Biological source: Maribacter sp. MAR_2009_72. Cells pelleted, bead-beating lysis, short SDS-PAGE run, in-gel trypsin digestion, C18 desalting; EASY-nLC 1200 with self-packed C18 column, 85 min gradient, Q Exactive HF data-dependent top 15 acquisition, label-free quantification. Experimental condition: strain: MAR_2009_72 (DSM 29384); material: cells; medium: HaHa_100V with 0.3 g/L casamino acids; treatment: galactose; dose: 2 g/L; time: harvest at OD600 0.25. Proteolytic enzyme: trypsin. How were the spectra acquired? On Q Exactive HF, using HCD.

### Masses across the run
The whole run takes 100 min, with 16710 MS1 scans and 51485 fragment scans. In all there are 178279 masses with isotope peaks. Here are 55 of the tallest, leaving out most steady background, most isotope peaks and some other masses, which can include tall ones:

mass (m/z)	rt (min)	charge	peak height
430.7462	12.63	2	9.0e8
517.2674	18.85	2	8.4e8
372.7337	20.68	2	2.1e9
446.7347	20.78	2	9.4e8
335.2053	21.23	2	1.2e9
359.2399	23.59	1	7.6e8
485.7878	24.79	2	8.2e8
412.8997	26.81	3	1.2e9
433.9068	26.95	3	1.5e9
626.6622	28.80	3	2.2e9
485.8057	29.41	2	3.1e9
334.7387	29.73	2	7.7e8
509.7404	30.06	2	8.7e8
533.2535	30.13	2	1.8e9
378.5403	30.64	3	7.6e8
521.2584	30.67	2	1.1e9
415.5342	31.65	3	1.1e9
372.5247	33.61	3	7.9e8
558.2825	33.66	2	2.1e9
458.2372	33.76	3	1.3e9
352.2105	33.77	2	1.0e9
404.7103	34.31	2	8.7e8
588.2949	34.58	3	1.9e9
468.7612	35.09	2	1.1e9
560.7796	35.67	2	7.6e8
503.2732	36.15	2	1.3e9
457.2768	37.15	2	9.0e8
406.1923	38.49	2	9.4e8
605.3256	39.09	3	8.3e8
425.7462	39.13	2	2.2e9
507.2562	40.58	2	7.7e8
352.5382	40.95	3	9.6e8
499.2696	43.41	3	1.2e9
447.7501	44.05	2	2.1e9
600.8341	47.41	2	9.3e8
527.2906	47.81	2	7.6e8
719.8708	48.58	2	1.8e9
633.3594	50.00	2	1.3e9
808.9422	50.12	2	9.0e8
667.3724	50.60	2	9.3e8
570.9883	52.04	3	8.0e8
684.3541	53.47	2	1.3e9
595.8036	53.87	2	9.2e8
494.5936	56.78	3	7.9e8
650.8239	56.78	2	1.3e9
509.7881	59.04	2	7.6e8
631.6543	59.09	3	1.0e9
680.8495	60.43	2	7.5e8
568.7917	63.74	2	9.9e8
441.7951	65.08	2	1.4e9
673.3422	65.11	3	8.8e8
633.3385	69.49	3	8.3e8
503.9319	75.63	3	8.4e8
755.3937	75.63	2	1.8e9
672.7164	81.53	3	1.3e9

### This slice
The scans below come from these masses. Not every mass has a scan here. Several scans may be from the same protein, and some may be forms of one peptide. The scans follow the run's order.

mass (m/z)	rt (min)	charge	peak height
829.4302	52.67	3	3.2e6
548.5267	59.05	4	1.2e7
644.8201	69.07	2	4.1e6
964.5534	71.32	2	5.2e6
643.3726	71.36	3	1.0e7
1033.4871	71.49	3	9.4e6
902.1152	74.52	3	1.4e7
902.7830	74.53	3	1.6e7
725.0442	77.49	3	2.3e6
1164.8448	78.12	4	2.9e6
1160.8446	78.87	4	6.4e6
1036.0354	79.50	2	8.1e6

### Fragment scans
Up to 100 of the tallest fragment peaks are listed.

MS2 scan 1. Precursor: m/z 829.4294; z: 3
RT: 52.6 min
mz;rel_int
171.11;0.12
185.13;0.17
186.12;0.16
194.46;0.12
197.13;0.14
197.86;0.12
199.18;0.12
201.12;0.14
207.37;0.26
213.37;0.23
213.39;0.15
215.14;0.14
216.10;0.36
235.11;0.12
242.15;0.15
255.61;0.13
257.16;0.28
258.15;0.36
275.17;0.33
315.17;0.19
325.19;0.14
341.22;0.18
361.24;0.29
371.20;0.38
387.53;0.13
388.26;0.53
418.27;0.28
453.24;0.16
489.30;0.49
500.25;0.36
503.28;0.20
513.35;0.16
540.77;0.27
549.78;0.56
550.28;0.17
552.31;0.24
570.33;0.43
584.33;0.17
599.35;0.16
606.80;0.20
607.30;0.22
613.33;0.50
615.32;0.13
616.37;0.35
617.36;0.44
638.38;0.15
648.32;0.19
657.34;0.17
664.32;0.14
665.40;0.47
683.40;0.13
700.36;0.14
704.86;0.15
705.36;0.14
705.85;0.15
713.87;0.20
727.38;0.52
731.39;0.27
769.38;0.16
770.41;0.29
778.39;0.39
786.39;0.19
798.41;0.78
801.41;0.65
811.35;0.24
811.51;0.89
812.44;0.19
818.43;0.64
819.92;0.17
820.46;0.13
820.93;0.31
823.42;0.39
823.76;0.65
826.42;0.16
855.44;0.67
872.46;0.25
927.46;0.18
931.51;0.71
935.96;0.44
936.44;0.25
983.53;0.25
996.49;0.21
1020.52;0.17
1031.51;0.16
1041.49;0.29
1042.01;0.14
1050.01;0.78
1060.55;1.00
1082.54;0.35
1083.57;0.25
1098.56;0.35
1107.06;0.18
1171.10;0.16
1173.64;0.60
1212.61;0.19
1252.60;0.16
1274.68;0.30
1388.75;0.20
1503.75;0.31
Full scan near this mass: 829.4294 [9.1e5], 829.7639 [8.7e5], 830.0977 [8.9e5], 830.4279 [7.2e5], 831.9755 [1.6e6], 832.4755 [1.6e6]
Likeliest peptide: unassigned

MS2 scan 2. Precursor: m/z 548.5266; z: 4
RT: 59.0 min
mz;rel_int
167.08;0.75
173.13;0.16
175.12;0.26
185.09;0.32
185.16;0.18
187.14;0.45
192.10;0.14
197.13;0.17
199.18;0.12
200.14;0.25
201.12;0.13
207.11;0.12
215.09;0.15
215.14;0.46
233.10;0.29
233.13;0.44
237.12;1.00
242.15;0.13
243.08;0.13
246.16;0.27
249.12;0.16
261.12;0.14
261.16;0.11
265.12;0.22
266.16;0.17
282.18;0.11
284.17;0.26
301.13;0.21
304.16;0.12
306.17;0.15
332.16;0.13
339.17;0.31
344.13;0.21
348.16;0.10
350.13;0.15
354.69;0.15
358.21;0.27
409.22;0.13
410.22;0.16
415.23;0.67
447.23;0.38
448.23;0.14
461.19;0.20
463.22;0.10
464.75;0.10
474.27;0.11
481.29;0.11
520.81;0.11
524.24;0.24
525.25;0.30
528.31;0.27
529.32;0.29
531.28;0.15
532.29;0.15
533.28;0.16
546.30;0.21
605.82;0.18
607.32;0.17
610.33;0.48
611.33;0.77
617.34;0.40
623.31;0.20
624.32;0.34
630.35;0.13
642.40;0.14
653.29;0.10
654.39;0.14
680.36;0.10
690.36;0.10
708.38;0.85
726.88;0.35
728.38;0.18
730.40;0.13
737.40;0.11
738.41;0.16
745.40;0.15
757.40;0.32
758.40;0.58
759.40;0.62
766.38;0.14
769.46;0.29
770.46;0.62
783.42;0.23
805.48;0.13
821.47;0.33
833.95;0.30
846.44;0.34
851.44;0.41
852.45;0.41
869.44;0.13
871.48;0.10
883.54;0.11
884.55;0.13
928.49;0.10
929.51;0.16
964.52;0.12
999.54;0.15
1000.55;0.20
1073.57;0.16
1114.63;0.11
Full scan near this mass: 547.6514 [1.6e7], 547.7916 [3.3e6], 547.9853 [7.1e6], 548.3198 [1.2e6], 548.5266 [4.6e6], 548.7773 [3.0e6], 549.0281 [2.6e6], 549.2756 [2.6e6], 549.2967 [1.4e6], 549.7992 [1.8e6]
Likeliest peptide: EMTYTLLEHNITQAVYHK (99%)
Peak annotations: y2 +HK 284.17, y3 +Y 447.23, y4 +V 546.30, y5 +A 617.34, y6 +Q 745.40, y7 +T 846.44, y9 +NI 1073.57, y10++ +H 605.82, y12++ +LE 726.88, y13++ +L 783.42, y14++ +T 833.95, y2-H2O 266.16, y6-NH3 728.38, b2-H2O 243.08, b3-H2O 344.13, a2 233.10
Probably co-isolated: RIPNEFIGALIGPGGK/3 at m/z 546.98, with y3 261.16, y5 415.23, b4 481.29, y6 528.31, b5 610.33, b6 757.40, y9 769.46

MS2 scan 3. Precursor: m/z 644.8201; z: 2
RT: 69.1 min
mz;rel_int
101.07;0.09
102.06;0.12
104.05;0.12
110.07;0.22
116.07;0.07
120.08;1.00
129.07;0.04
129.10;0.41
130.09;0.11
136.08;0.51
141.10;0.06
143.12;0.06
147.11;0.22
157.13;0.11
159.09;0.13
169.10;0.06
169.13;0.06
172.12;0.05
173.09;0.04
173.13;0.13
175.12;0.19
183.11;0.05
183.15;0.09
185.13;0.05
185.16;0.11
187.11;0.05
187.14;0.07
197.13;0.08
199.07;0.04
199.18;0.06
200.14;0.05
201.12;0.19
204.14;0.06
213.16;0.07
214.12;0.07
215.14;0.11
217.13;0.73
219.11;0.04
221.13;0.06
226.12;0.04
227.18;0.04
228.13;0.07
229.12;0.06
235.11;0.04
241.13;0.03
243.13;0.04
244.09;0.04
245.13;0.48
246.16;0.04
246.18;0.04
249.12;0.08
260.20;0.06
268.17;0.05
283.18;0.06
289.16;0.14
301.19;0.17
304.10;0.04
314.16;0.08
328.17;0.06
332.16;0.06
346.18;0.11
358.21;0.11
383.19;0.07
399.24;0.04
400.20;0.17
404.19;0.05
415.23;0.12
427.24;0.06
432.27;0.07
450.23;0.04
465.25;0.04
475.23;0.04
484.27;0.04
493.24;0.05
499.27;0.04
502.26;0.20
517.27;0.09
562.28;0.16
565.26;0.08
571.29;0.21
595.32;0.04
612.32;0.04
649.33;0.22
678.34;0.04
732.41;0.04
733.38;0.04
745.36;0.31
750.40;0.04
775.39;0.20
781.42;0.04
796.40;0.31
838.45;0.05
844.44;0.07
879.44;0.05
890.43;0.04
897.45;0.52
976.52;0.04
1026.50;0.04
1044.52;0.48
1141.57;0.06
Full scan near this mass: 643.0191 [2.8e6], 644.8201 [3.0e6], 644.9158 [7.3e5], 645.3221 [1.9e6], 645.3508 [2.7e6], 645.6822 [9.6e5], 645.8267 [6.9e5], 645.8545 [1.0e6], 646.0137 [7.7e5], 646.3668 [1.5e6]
Likeliest peptide: FPFTFFSGGPGK (99%)
Peak annotations: y1 +K 147.11, y2 +G 204.14, y3 +P 301.19, y4 +G 358.21, y5 +G 415.23, y6 +S 502.26, y7 +F 649.33, y8 +F 796.40, y9 +T 897.45, y10 +F 1044.52, y11 +P 1141.57, y11++ 571.29, b2 +FP 245.13, b4 +FT 493.24, y1-H2O 129.10, y1-NH3 130.09, y2-NH3 187.11, y3-H2O 283.18, y9-H2O 879.44, y10-H2O 1026.50, y11-H2O++ 562.28, b4-H2O 475.23, a2 217.13, FT-CO internal 221.13, FS internal 235.11, FT internal 249.12, PFT-H2O internal 328.17, PFT internal 346.18, imm F 120.08

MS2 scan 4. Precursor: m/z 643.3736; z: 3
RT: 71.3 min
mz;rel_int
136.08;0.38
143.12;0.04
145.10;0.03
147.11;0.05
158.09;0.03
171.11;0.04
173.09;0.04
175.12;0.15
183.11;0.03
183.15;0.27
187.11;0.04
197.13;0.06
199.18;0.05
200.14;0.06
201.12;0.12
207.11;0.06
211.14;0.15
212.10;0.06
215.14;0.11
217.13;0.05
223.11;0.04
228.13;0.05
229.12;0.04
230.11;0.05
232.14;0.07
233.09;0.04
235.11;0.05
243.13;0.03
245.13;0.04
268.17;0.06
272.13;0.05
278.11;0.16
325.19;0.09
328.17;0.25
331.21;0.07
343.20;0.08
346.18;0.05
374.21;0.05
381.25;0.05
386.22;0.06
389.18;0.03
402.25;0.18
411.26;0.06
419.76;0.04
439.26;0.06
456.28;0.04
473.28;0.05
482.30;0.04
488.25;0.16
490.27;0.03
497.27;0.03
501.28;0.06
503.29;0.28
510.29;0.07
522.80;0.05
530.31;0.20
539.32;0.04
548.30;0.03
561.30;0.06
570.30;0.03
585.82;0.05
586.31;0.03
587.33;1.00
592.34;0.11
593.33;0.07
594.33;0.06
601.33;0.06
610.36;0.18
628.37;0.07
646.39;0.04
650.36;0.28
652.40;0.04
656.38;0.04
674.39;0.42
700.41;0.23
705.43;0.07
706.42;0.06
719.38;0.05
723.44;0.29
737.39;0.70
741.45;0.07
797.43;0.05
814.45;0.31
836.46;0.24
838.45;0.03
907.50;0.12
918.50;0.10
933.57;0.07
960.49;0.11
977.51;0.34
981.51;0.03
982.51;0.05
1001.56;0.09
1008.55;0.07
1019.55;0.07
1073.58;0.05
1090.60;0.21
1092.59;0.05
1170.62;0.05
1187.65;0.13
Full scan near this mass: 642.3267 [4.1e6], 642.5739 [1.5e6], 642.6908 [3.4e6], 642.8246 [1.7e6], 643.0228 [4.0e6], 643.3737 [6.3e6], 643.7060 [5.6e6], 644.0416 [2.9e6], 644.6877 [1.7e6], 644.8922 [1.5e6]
Likeliest peptide: QTIIATIPIYNIGGALNR (99%)
Peak annotations: y1 +R 175.12, y3 +LN 402.25, y4 +A 473.28, y5 +G 530.31, y6 +G 587.33, y7 +I 700.41, y8 +N 814.45, y9 +Y 977.51, y10 +I 1090.60, y11 +P 1187.65, y11++ 594.33, b2 +QT 230.11, b3 +I 343.20, b4 +I 456.28, b6 +AT 628.37, b7 +I 741.45, y1-NH3 158.09, y2-NH3 272.13, y6-NH3 570.30, y8-NH3 797.43, y9-NH3 960.49, y10-NH3 1073.58, y11-NH3 1170.62, y11-NH3++ 585.82, b2-H2O 212.10, b3-H2O 325.19, b4-NH3 439.26, b6-H2O 610.36, b7-H2O 723.44, b9-H2O 933.57, IG-CO internal 143.12, AT-CO internal 145.10, IG internal 171.11, AT internal 173.09, IP-CO internal 183.15, TI-H2O internal 197.13, NI-CO internal 200.14, IP internal 211.14, TI internal 215.14, NI internal 228.13, YN internal 278.11, PIY internal 374.21, PIYN internal 488.25, PIYNI internal 601.33, imm Y 136.08
Probably co-isolated: KFVDALPFTAVSFTAVGR/3 at m/z 642.69, with y2 232.14, y3 331.21, b4 490.27, y5 503.29, b5 561.30, y6 650.36, b6 674.39, y7 737.39, y8 836.46, y9 907.50, b8 918.50, y10 1008.55, b9 1019.55

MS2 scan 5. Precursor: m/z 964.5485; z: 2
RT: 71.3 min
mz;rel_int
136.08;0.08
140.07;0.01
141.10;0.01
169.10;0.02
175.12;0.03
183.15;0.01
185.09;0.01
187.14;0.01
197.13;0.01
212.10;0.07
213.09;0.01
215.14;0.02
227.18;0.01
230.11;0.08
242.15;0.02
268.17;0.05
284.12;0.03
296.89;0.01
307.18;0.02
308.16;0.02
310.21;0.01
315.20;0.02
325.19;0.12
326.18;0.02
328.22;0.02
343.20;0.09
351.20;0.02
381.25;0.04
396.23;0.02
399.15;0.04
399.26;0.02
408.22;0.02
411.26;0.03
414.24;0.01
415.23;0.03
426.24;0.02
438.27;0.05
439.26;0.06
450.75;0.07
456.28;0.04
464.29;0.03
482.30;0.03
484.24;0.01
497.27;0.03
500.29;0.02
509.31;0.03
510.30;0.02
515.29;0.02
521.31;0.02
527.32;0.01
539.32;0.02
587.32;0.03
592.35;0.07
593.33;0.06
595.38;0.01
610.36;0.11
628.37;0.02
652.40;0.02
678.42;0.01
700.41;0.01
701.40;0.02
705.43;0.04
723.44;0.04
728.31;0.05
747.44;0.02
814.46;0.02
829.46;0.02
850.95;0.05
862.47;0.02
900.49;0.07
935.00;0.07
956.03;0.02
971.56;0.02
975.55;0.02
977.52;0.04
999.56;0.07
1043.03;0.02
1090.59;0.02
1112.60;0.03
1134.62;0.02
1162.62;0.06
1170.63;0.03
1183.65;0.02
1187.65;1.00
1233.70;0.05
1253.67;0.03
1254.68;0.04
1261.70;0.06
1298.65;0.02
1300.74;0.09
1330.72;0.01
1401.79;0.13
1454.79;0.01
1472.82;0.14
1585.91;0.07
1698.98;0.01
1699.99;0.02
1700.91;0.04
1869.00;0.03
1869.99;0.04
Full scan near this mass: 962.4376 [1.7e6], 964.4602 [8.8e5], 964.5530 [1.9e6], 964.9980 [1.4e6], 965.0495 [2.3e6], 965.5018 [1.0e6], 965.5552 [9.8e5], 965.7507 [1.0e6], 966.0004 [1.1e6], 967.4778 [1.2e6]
The same neutral mass as scan 4, at another charge and at about the same time. Recurring here: scan 4's b6, y1, y6, y7, y8, y9, y10 and y11.
Likeliest peptide: QTIIATIPIYNIGGALNR (99%)
Peak annotations: y1 +R 175.12, y6 587.32, y7 +I 700.41, y8 +N 814.46, y9 +Y 977.52, y10 +I 1090.59, y11 +P 1187.65, y12 +I 1300.74, y13 +T 1401.79, y13++ 701.40, y14 +A 1472.82, y15 +I 1585.91, y16 +I 1698.98, b2 +QT 230.11, b3 +I 343.20, b4 +I 456.28, b5 +A 527.32, b6 +T 628.37, y11-NH3 1170.63, y14-H2O 1454.79, b2-H2O 212.10, b2-NH3 213.09, b3-H2O 325.19, b3-NH3 326.18, b4-H2O 438.27, b4-NH3 439.26, b5-H2O 509.31, b5-NH3 510.30, b6-H2O 610.36, b7-H2O 723.44, a3 315.20, p-NH3++ 956.03, TI-CO internal 187.14, TI-H2O internal 197.13, TI internal 215.14, II internal 227.18, GAL internal 242.15, TII-H2O internal 310.21, TII internal 328.22, TIIA internal 399.26, imm Y 136.08, y16 iso1 1699.99
Probably co-isolated: RGSITSVQAVYVPADDLTDPAPATTFAHLDATTVLSR/4 at m/z 965.00, with y7 747.44, b8 829.46, y8 862.47, b9 900.49, y9 975.55, b10 999.56, y10 1112.60, b11 1162.62, y11 1183.65, b12 1261.70, y12 1330.72, y16 1700.91, y18 1869.00

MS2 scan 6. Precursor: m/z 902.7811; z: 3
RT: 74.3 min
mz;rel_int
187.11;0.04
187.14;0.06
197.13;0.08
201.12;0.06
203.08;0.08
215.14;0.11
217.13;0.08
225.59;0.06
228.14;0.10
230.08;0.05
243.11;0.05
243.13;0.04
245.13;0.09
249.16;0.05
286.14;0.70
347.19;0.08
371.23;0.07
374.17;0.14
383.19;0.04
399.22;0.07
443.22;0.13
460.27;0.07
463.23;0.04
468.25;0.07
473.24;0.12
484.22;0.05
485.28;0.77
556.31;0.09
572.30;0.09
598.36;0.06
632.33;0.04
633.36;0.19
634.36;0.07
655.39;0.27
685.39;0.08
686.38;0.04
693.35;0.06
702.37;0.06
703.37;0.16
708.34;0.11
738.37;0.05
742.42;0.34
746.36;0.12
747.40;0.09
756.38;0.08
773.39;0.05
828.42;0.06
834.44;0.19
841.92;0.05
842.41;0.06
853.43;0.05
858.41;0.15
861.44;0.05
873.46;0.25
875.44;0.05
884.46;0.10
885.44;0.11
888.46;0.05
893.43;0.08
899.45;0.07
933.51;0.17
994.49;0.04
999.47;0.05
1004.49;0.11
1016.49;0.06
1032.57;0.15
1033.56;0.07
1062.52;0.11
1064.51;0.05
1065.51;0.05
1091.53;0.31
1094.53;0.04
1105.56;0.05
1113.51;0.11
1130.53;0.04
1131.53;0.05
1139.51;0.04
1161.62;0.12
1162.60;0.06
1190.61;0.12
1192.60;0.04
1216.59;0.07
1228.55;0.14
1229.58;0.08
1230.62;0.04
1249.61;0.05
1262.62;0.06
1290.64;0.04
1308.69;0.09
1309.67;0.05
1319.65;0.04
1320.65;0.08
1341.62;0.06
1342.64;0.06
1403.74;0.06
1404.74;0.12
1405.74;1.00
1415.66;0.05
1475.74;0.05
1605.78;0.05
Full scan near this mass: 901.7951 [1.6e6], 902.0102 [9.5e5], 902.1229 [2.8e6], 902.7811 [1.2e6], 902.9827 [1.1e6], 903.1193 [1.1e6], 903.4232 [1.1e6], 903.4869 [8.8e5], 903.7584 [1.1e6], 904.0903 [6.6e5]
Likeliest peptide: LNKETVSEDNVADVVSMMSGIPVNR with an M+2 precursor (99%)
Peak annotations: y4 485.28, y5 +I 598.36, y6 +G 655.39, y7 +S 742.42, y8 +M 873.46, y9 +M 1004.49, y10 +S 1091.53, y11 +V 1190.61, y14 +ADV 1475.74, y14++ 738.37, b2 +LN 228.14, b6 685.39, b9 +SED 1016.49, b10 +N 1130.53, b11 +V 1229.58, b13 +AD 1415.66, b13++ 708.34, y17-H2O++ 893.43, b4-NH3 468.25, b9-NH3 999.47, b10-NH3 1113.51, b16-H2O++ 841.92, b16-NH3++ 842.41, VAD internal 286.14, b10 iso1 1131.53

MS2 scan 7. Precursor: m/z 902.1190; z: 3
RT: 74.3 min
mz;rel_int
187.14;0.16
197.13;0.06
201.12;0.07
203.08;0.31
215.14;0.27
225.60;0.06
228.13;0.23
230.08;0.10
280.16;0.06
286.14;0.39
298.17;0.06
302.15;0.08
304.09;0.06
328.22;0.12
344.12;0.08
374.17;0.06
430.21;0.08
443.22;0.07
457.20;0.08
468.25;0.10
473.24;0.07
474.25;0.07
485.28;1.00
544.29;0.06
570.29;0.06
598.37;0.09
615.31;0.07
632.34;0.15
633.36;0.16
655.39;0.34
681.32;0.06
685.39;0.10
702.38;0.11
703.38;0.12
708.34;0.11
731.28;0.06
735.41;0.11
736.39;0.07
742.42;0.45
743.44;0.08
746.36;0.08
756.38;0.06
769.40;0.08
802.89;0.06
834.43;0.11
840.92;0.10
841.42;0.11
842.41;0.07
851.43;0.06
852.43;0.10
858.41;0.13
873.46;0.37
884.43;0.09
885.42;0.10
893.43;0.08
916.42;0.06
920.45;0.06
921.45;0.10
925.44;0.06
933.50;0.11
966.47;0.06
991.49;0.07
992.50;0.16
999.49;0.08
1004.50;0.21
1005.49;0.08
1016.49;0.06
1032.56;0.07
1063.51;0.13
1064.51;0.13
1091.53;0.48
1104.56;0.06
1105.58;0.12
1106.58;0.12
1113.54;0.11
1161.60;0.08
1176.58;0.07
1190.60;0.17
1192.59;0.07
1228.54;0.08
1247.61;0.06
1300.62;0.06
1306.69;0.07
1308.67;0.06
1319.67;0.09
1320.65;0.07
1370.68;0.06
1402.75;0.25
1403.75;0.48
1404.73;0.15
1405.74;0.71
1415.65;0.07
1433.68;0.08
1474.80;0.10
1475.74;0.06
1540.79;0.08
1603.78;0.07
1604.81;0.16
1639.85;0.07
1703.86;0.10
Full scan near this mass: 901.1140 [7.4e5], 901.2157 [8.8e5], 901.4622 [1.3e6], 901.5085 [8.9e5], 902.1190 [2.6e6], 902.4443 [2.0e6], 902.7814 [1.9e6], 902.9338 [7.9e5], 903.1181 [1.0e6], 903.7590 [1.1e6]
Likeliest peptide: LNKETVSEDNVADVVSMMSGIPVNR (99%)
Peak annotations: y4 485.28, y5 +I 598.37, y6 +G 655.39, y7 +S 742.42, y8 +M 873.46, y9 +M 1004.50, y10 +S 1091.53, y11 +V 1190.60, y14 +ADV 1475.74, b2 +LN 228.13, b6 685.39, b9 +SED 1016.49, b13 1415.65, b13++ 708.34, y17-H2O++ 893.43, b8-NH3 884.43, b16-NH3++ 842.41, VAD internal 286.14, NKET internal 473.24

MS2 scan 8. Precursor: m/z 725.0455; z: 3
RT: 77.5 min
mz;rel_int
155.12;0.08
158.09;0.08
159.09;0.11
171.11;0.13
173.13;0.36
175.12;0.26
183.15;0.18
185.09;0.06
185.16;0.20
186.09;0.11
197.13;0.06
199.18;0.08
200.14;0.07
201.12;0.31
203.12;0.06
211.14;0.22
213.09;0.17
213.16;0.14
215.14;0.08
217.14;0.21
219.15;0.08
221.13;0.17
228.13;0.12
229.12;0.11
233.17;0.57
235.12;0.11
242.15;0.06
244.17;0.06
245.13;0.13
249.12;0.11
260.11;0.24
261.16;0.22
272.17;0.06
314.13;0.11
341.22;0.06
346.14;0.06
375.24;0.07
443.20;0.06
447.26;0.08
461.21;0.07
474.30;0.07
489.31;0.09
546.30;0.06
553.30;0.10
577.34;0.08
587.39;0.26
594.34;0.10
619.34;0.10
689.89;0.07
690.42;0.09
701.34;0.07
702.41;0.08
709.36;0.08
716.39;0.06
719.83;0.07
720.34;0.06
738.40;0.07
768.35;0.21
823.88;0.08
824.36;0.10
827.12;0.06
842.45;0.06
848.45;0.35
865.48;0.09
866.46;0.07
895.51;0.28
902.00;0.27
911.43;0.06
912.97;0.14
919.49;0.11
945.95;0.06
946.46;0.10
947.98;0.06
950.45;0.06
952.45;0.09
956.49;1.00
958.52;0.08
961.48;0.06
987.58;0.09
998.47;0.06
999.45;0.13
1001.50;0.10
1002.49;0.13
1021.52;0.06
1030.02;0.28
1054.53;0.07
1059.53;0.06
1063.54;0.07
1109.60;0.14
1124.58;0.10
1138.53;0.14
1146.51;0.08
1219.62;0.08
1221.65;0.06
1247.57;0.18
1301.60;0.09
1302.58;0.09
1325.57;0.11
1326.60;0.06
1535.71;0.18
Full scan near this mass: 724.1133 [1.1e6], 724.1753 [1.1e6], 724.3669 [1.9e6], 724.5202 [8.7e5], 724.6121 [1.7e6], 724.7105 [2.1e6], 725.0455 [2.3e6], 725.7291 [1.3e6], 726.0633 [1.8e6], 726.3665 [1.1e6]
Likeliest peptide: IFSEGMERLPFYDLVISR with an M+1 precursor (99%)
Peak annotations: y1 +R 175.12, y3 +IS 375.24, y4 +V 474.30, y5 +L 587.39, y6 +D 702.41, y7 +Y 865.48, y9 +PF 1109.60, y14++ 848.45, y15++ +E 912.97, y16++ +S 956.49, y17++ +F 1030.02, b2 +IF 261.16, b8 950.45, y1-NH3 158.09, y9-H2O++ 546.30, a2 233.17

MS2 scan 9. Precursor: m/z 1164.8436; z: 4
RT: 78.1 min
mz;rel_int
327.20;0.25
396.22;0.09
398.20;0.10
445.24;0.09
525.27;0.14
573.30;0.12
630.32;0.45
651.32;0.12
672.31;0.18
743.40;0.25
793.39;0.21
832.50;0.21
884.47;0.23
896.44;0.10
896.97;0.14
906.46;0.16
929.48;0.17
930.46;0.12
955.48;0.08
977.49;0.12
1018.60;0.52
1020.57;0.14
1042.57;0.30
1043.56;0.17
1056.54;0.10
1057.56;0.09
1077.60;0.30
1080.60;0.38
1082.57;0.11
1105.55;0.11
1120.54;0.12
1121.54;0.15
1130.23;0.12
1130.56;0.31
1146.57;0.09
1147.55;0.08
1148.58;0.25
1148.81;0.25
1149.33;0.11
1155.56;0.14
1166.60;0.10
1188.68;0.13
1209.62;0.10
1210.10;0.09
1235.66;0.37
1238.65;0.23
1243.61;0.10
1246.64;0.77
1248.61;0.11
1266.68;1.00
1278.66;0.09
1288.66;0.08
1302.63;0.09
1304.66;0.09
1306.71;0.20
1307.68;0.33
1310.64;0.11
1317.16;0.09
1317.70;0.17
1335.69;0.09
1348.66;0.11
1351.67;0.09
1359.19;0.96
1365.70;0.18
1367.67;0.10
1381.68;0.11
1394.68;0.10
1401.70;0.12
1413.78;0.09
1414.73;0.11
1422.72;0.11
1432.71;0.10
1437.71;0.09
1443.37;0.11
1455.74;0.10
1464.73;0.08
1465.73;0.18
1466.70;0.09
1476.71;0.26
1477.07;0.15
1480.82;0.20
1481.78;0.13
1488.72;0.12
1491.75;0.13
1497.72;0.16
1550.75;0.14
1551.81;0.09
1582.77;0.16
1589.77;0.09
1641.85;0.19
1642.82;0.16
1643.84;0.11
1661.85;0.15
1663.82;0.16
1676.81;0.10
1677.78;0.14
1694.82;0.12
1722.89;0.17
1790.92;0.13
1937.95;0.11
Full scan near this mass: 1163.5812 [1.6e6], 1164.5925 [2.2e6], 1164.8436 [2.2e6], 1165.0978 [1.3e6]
Likeliest peptide: VQVWTNRPVWPQGIEM[Oxidation]PQPNASLRPDALNWDLWLGPATER with an M+2 precursor (90%)
Peak annotations: y5 573.30, y6 +G 630.32, y7 +L 743.40, y8 +W 929.48, y9 +L 1042.57, y14 1641.85, y19++ 1105.55, y22++ +PNA 1246.64, y23++ +Q 1310.64, y24++ +P 1359.19, y24+++ 906.46, y25++ +M[Oxidation] 1432.71, y25+++ 955.48, y30++ 1694.82, y30+++ 1130.23, y37+++ 1443.37, b3 +VQV 327.20, b7 884.47, b9 +PV 1080.60, b10 +W 1266.68, b15 1790.92, b16 +M[Oxidation] 1937.95, b19++ +PQP 1130.56, b30+++ 1166.60, b33+++ +DLW 1304.66, y26-NH3++ 1488.72, b19-H2O++ 1121.54, PQGI internal 396.22, PQGIE internal 525.27

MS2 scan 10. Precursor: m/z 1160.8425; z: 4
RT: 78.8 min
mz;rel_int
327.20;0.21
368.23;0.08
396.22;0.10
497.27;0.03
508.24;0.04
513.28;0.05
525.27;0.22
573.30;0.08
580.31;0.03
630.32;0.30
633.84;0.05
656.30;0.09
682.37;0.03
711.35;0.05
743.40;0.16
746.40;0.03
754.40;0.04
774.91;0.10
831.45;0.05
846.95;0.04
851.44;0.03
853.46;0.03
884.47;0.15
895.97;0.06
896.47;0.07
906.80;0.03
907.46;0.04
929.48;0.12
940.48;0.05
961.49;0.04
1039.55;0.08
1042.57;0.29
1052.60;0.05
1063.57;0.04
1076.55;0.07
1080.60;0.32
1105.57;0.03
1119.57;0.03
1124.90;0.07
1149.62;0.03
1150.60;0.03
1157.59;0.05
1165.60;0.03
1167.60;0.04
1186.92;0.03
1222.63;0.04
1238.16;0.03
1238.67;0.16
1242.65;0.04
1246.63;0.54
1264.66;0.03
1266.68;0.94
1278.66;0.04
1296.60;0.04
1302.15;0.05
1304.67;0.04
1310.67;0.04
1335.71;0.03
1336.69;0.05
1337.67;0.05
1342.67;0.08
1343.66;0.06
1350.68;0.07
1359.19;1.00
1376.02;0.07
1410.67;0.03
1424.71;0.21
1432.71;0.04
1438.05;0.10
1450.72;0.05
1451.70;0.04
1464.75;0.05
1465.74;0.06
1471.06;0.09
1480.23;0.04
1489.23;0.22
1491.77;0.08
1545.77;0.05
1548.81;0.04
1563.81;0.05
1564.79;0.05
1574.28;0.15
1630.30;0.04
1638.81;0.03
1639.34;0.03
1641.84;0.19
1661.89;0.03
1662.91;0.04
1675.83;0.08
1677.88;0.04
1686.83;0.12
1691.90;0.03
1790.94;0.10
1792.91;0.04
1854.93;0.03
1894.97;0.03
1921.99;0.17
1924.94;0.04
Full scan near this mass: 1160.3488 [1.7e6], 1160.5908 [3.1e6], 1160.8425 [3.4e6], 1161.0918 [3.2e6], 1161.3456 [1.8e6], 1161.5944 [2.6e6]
Likeliest peptide: VQVWTNRPVWPQGIEMPQPNASLRPDALNWDLWLGPATER with an M+2 precursor (99%)
Peak annotations: y5 573.30, y6 +G 630.32, y7 +L 743.40, y8 +W 929.48, y9 +L 1042.57, y10 +D 1157.59, y11 +W 1343.66, y14 +ALN 1641.84, y19++ 1105.57, y22++ +PNA 1246.63, y23++ +Q 1310.67, y24++ +P 1359.19, y25++ +M 1424.71, y26++ +E 1489.23, y27++ +I 1545.77, y28++ +G 1574.28, y30++ +PQ 1686.83, y30+++ 1124.90, y31+++ +W 1186.92, y36+++ 1376.02, y37+++ +W 1438.05, y38+++ +V 1471.06, b3 +VQV 327.20, b4 +W 513.28, b7 +TNR 884.47, b9 +PV 1080.60, b10 +W 1266.68, b10++ 633.84, b11++ +P 682.37, b12 +Q 1491.77, b12++ 746.40, b13 +G 1548.81, b13++ 774.91, b14 +I 1661.89, b14++ 831.45, b15 +E 1790.94, b15++ 895.97, b16 +M 1921.99, b16++ 961.49, y23-NH3++ 1302.15, y24-NH3++ 1350.68, y26-H2O++ 1480.23, b6-NH3 711.35, b9-NH3 1063.57, b29-H2O++ 1639.34, a9 1052.60, a10 1238.67, PQGI internal 396.22, PQGIE internal 525.27, PQGIEM internal 656.30, b15++ iso1 896.47

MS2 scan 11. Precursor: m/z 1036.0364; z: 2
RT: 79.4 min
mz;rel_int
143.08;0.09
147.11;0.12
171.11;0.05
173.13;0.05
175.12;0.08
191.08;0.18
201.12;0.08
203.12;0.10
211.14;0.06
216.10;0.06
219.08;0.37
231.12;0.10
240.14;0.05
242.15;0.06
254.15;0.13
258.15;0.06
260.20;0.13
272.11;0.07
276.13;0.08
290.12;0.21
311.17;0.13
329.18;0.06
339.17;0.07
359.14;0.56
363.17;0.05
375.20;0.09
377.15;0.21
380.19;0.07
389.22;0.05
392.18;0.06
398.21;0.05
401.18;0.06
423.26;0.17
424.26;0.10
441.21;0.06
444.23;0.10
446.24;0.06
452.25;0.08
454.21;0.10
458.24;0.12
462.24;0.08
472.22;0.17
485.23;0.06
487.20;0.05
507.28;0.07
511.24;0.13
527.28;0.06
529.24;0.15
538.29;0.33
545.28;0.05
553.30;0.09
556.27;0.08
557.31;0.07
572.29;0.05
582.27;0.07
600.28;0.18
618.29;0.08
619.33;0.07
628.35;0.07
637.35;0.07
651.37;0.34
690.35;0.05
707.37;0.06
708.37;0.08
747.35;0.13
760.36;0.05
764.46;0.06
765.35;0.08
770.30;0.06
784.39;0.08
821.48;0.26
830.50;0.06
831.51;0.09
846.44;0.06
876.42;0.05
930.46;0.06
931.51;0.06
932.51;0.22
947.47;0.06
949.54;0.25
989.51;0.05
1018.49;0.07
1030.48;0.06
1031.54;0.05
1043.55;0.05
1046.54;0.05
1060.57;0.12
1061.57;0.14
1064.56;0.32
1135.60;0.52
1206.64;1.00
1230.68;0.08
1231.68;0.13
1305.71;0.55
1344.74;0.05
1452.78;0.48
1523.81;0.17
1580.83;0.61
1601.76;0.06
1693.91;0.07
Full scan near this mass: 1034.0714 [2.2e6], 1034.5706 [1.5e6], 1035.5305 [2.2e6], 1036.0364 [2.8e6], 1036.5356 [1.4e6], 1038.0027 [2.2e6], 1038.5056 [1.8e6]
Likeliest peptide: SMASIGAFVAADQGIIDYLK with an M+1 precursor (99%)
Peak annotations: y1 +K 147.11, y2 +L 260.20, y3 +Y 423.26, y4 +D 538.29, y5 +I 651.37, y6 +I 764.46, y7 +G 821.48, y8 +Q 949.54, y9 +D 1064.56, y10 +A 1135.60, y11 +A 1206.64, y12 +V 1305.71, y13 +F 1452.78, y14 +A 1523.81, y15 +G 1580.83, y16 +I 1693.91, b2 +SM 219.08, b3 +A 290.12, b4 +S 377.15, b7 +IGA 618.29, b8 +F 765.35, y8-NH3 932.51, b3-H2O 272.11, b4-H2O 359.14, b5-H2O 472.22, b6-H2O 529.24, b7-H2O 600.28, b8-H2O 747.35, a2 191.08, AA internal 143.08, IG internal 171.11, SI-CO internal 173.13, SI internal 201.12, SIG-H2O internal 240.14, IGA internal 242.15, SIG internal 258.15, GAF internal 276.13, ASIG internal 329.18, GAFV internal 375.20, IGAF internal 389.22, IDY internal 392.18

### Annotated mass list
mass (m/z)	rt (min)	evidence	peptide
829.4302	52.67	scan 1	no label
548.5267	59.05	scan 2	EMTYTLLEHNITQAVYHK
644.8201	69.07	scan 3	FPFTFFSGGPGK
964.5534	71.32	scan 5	QTIIATIPIYNIGGALNR
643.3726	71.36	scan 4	QTIIATIPIYNIGGALNR
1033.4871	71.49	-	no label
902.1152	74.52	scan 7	LNKETVSEDNVADVVSMMSGIPVNR
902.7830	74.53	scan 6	LNKETVSEDNVADVVSMMSGIPVNR with an M+2 precursor
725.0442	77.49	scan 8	IFSEGMERLPFYDLVISR with an M+1 precursor
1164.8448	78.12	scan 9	VQVWTNRPVWPQGIEM[Oxidation]PQPNASLRPDALNWDLWLGPATER with an M+2 precursor
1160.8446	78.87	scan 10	VQVWTNRPVWPQGIEMPQPNASLRPDALNWDLWLGPATER with an M+2 precursor
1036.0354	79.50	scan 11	SMASIGAFVAADQGIIDYLK with an M+1 precursor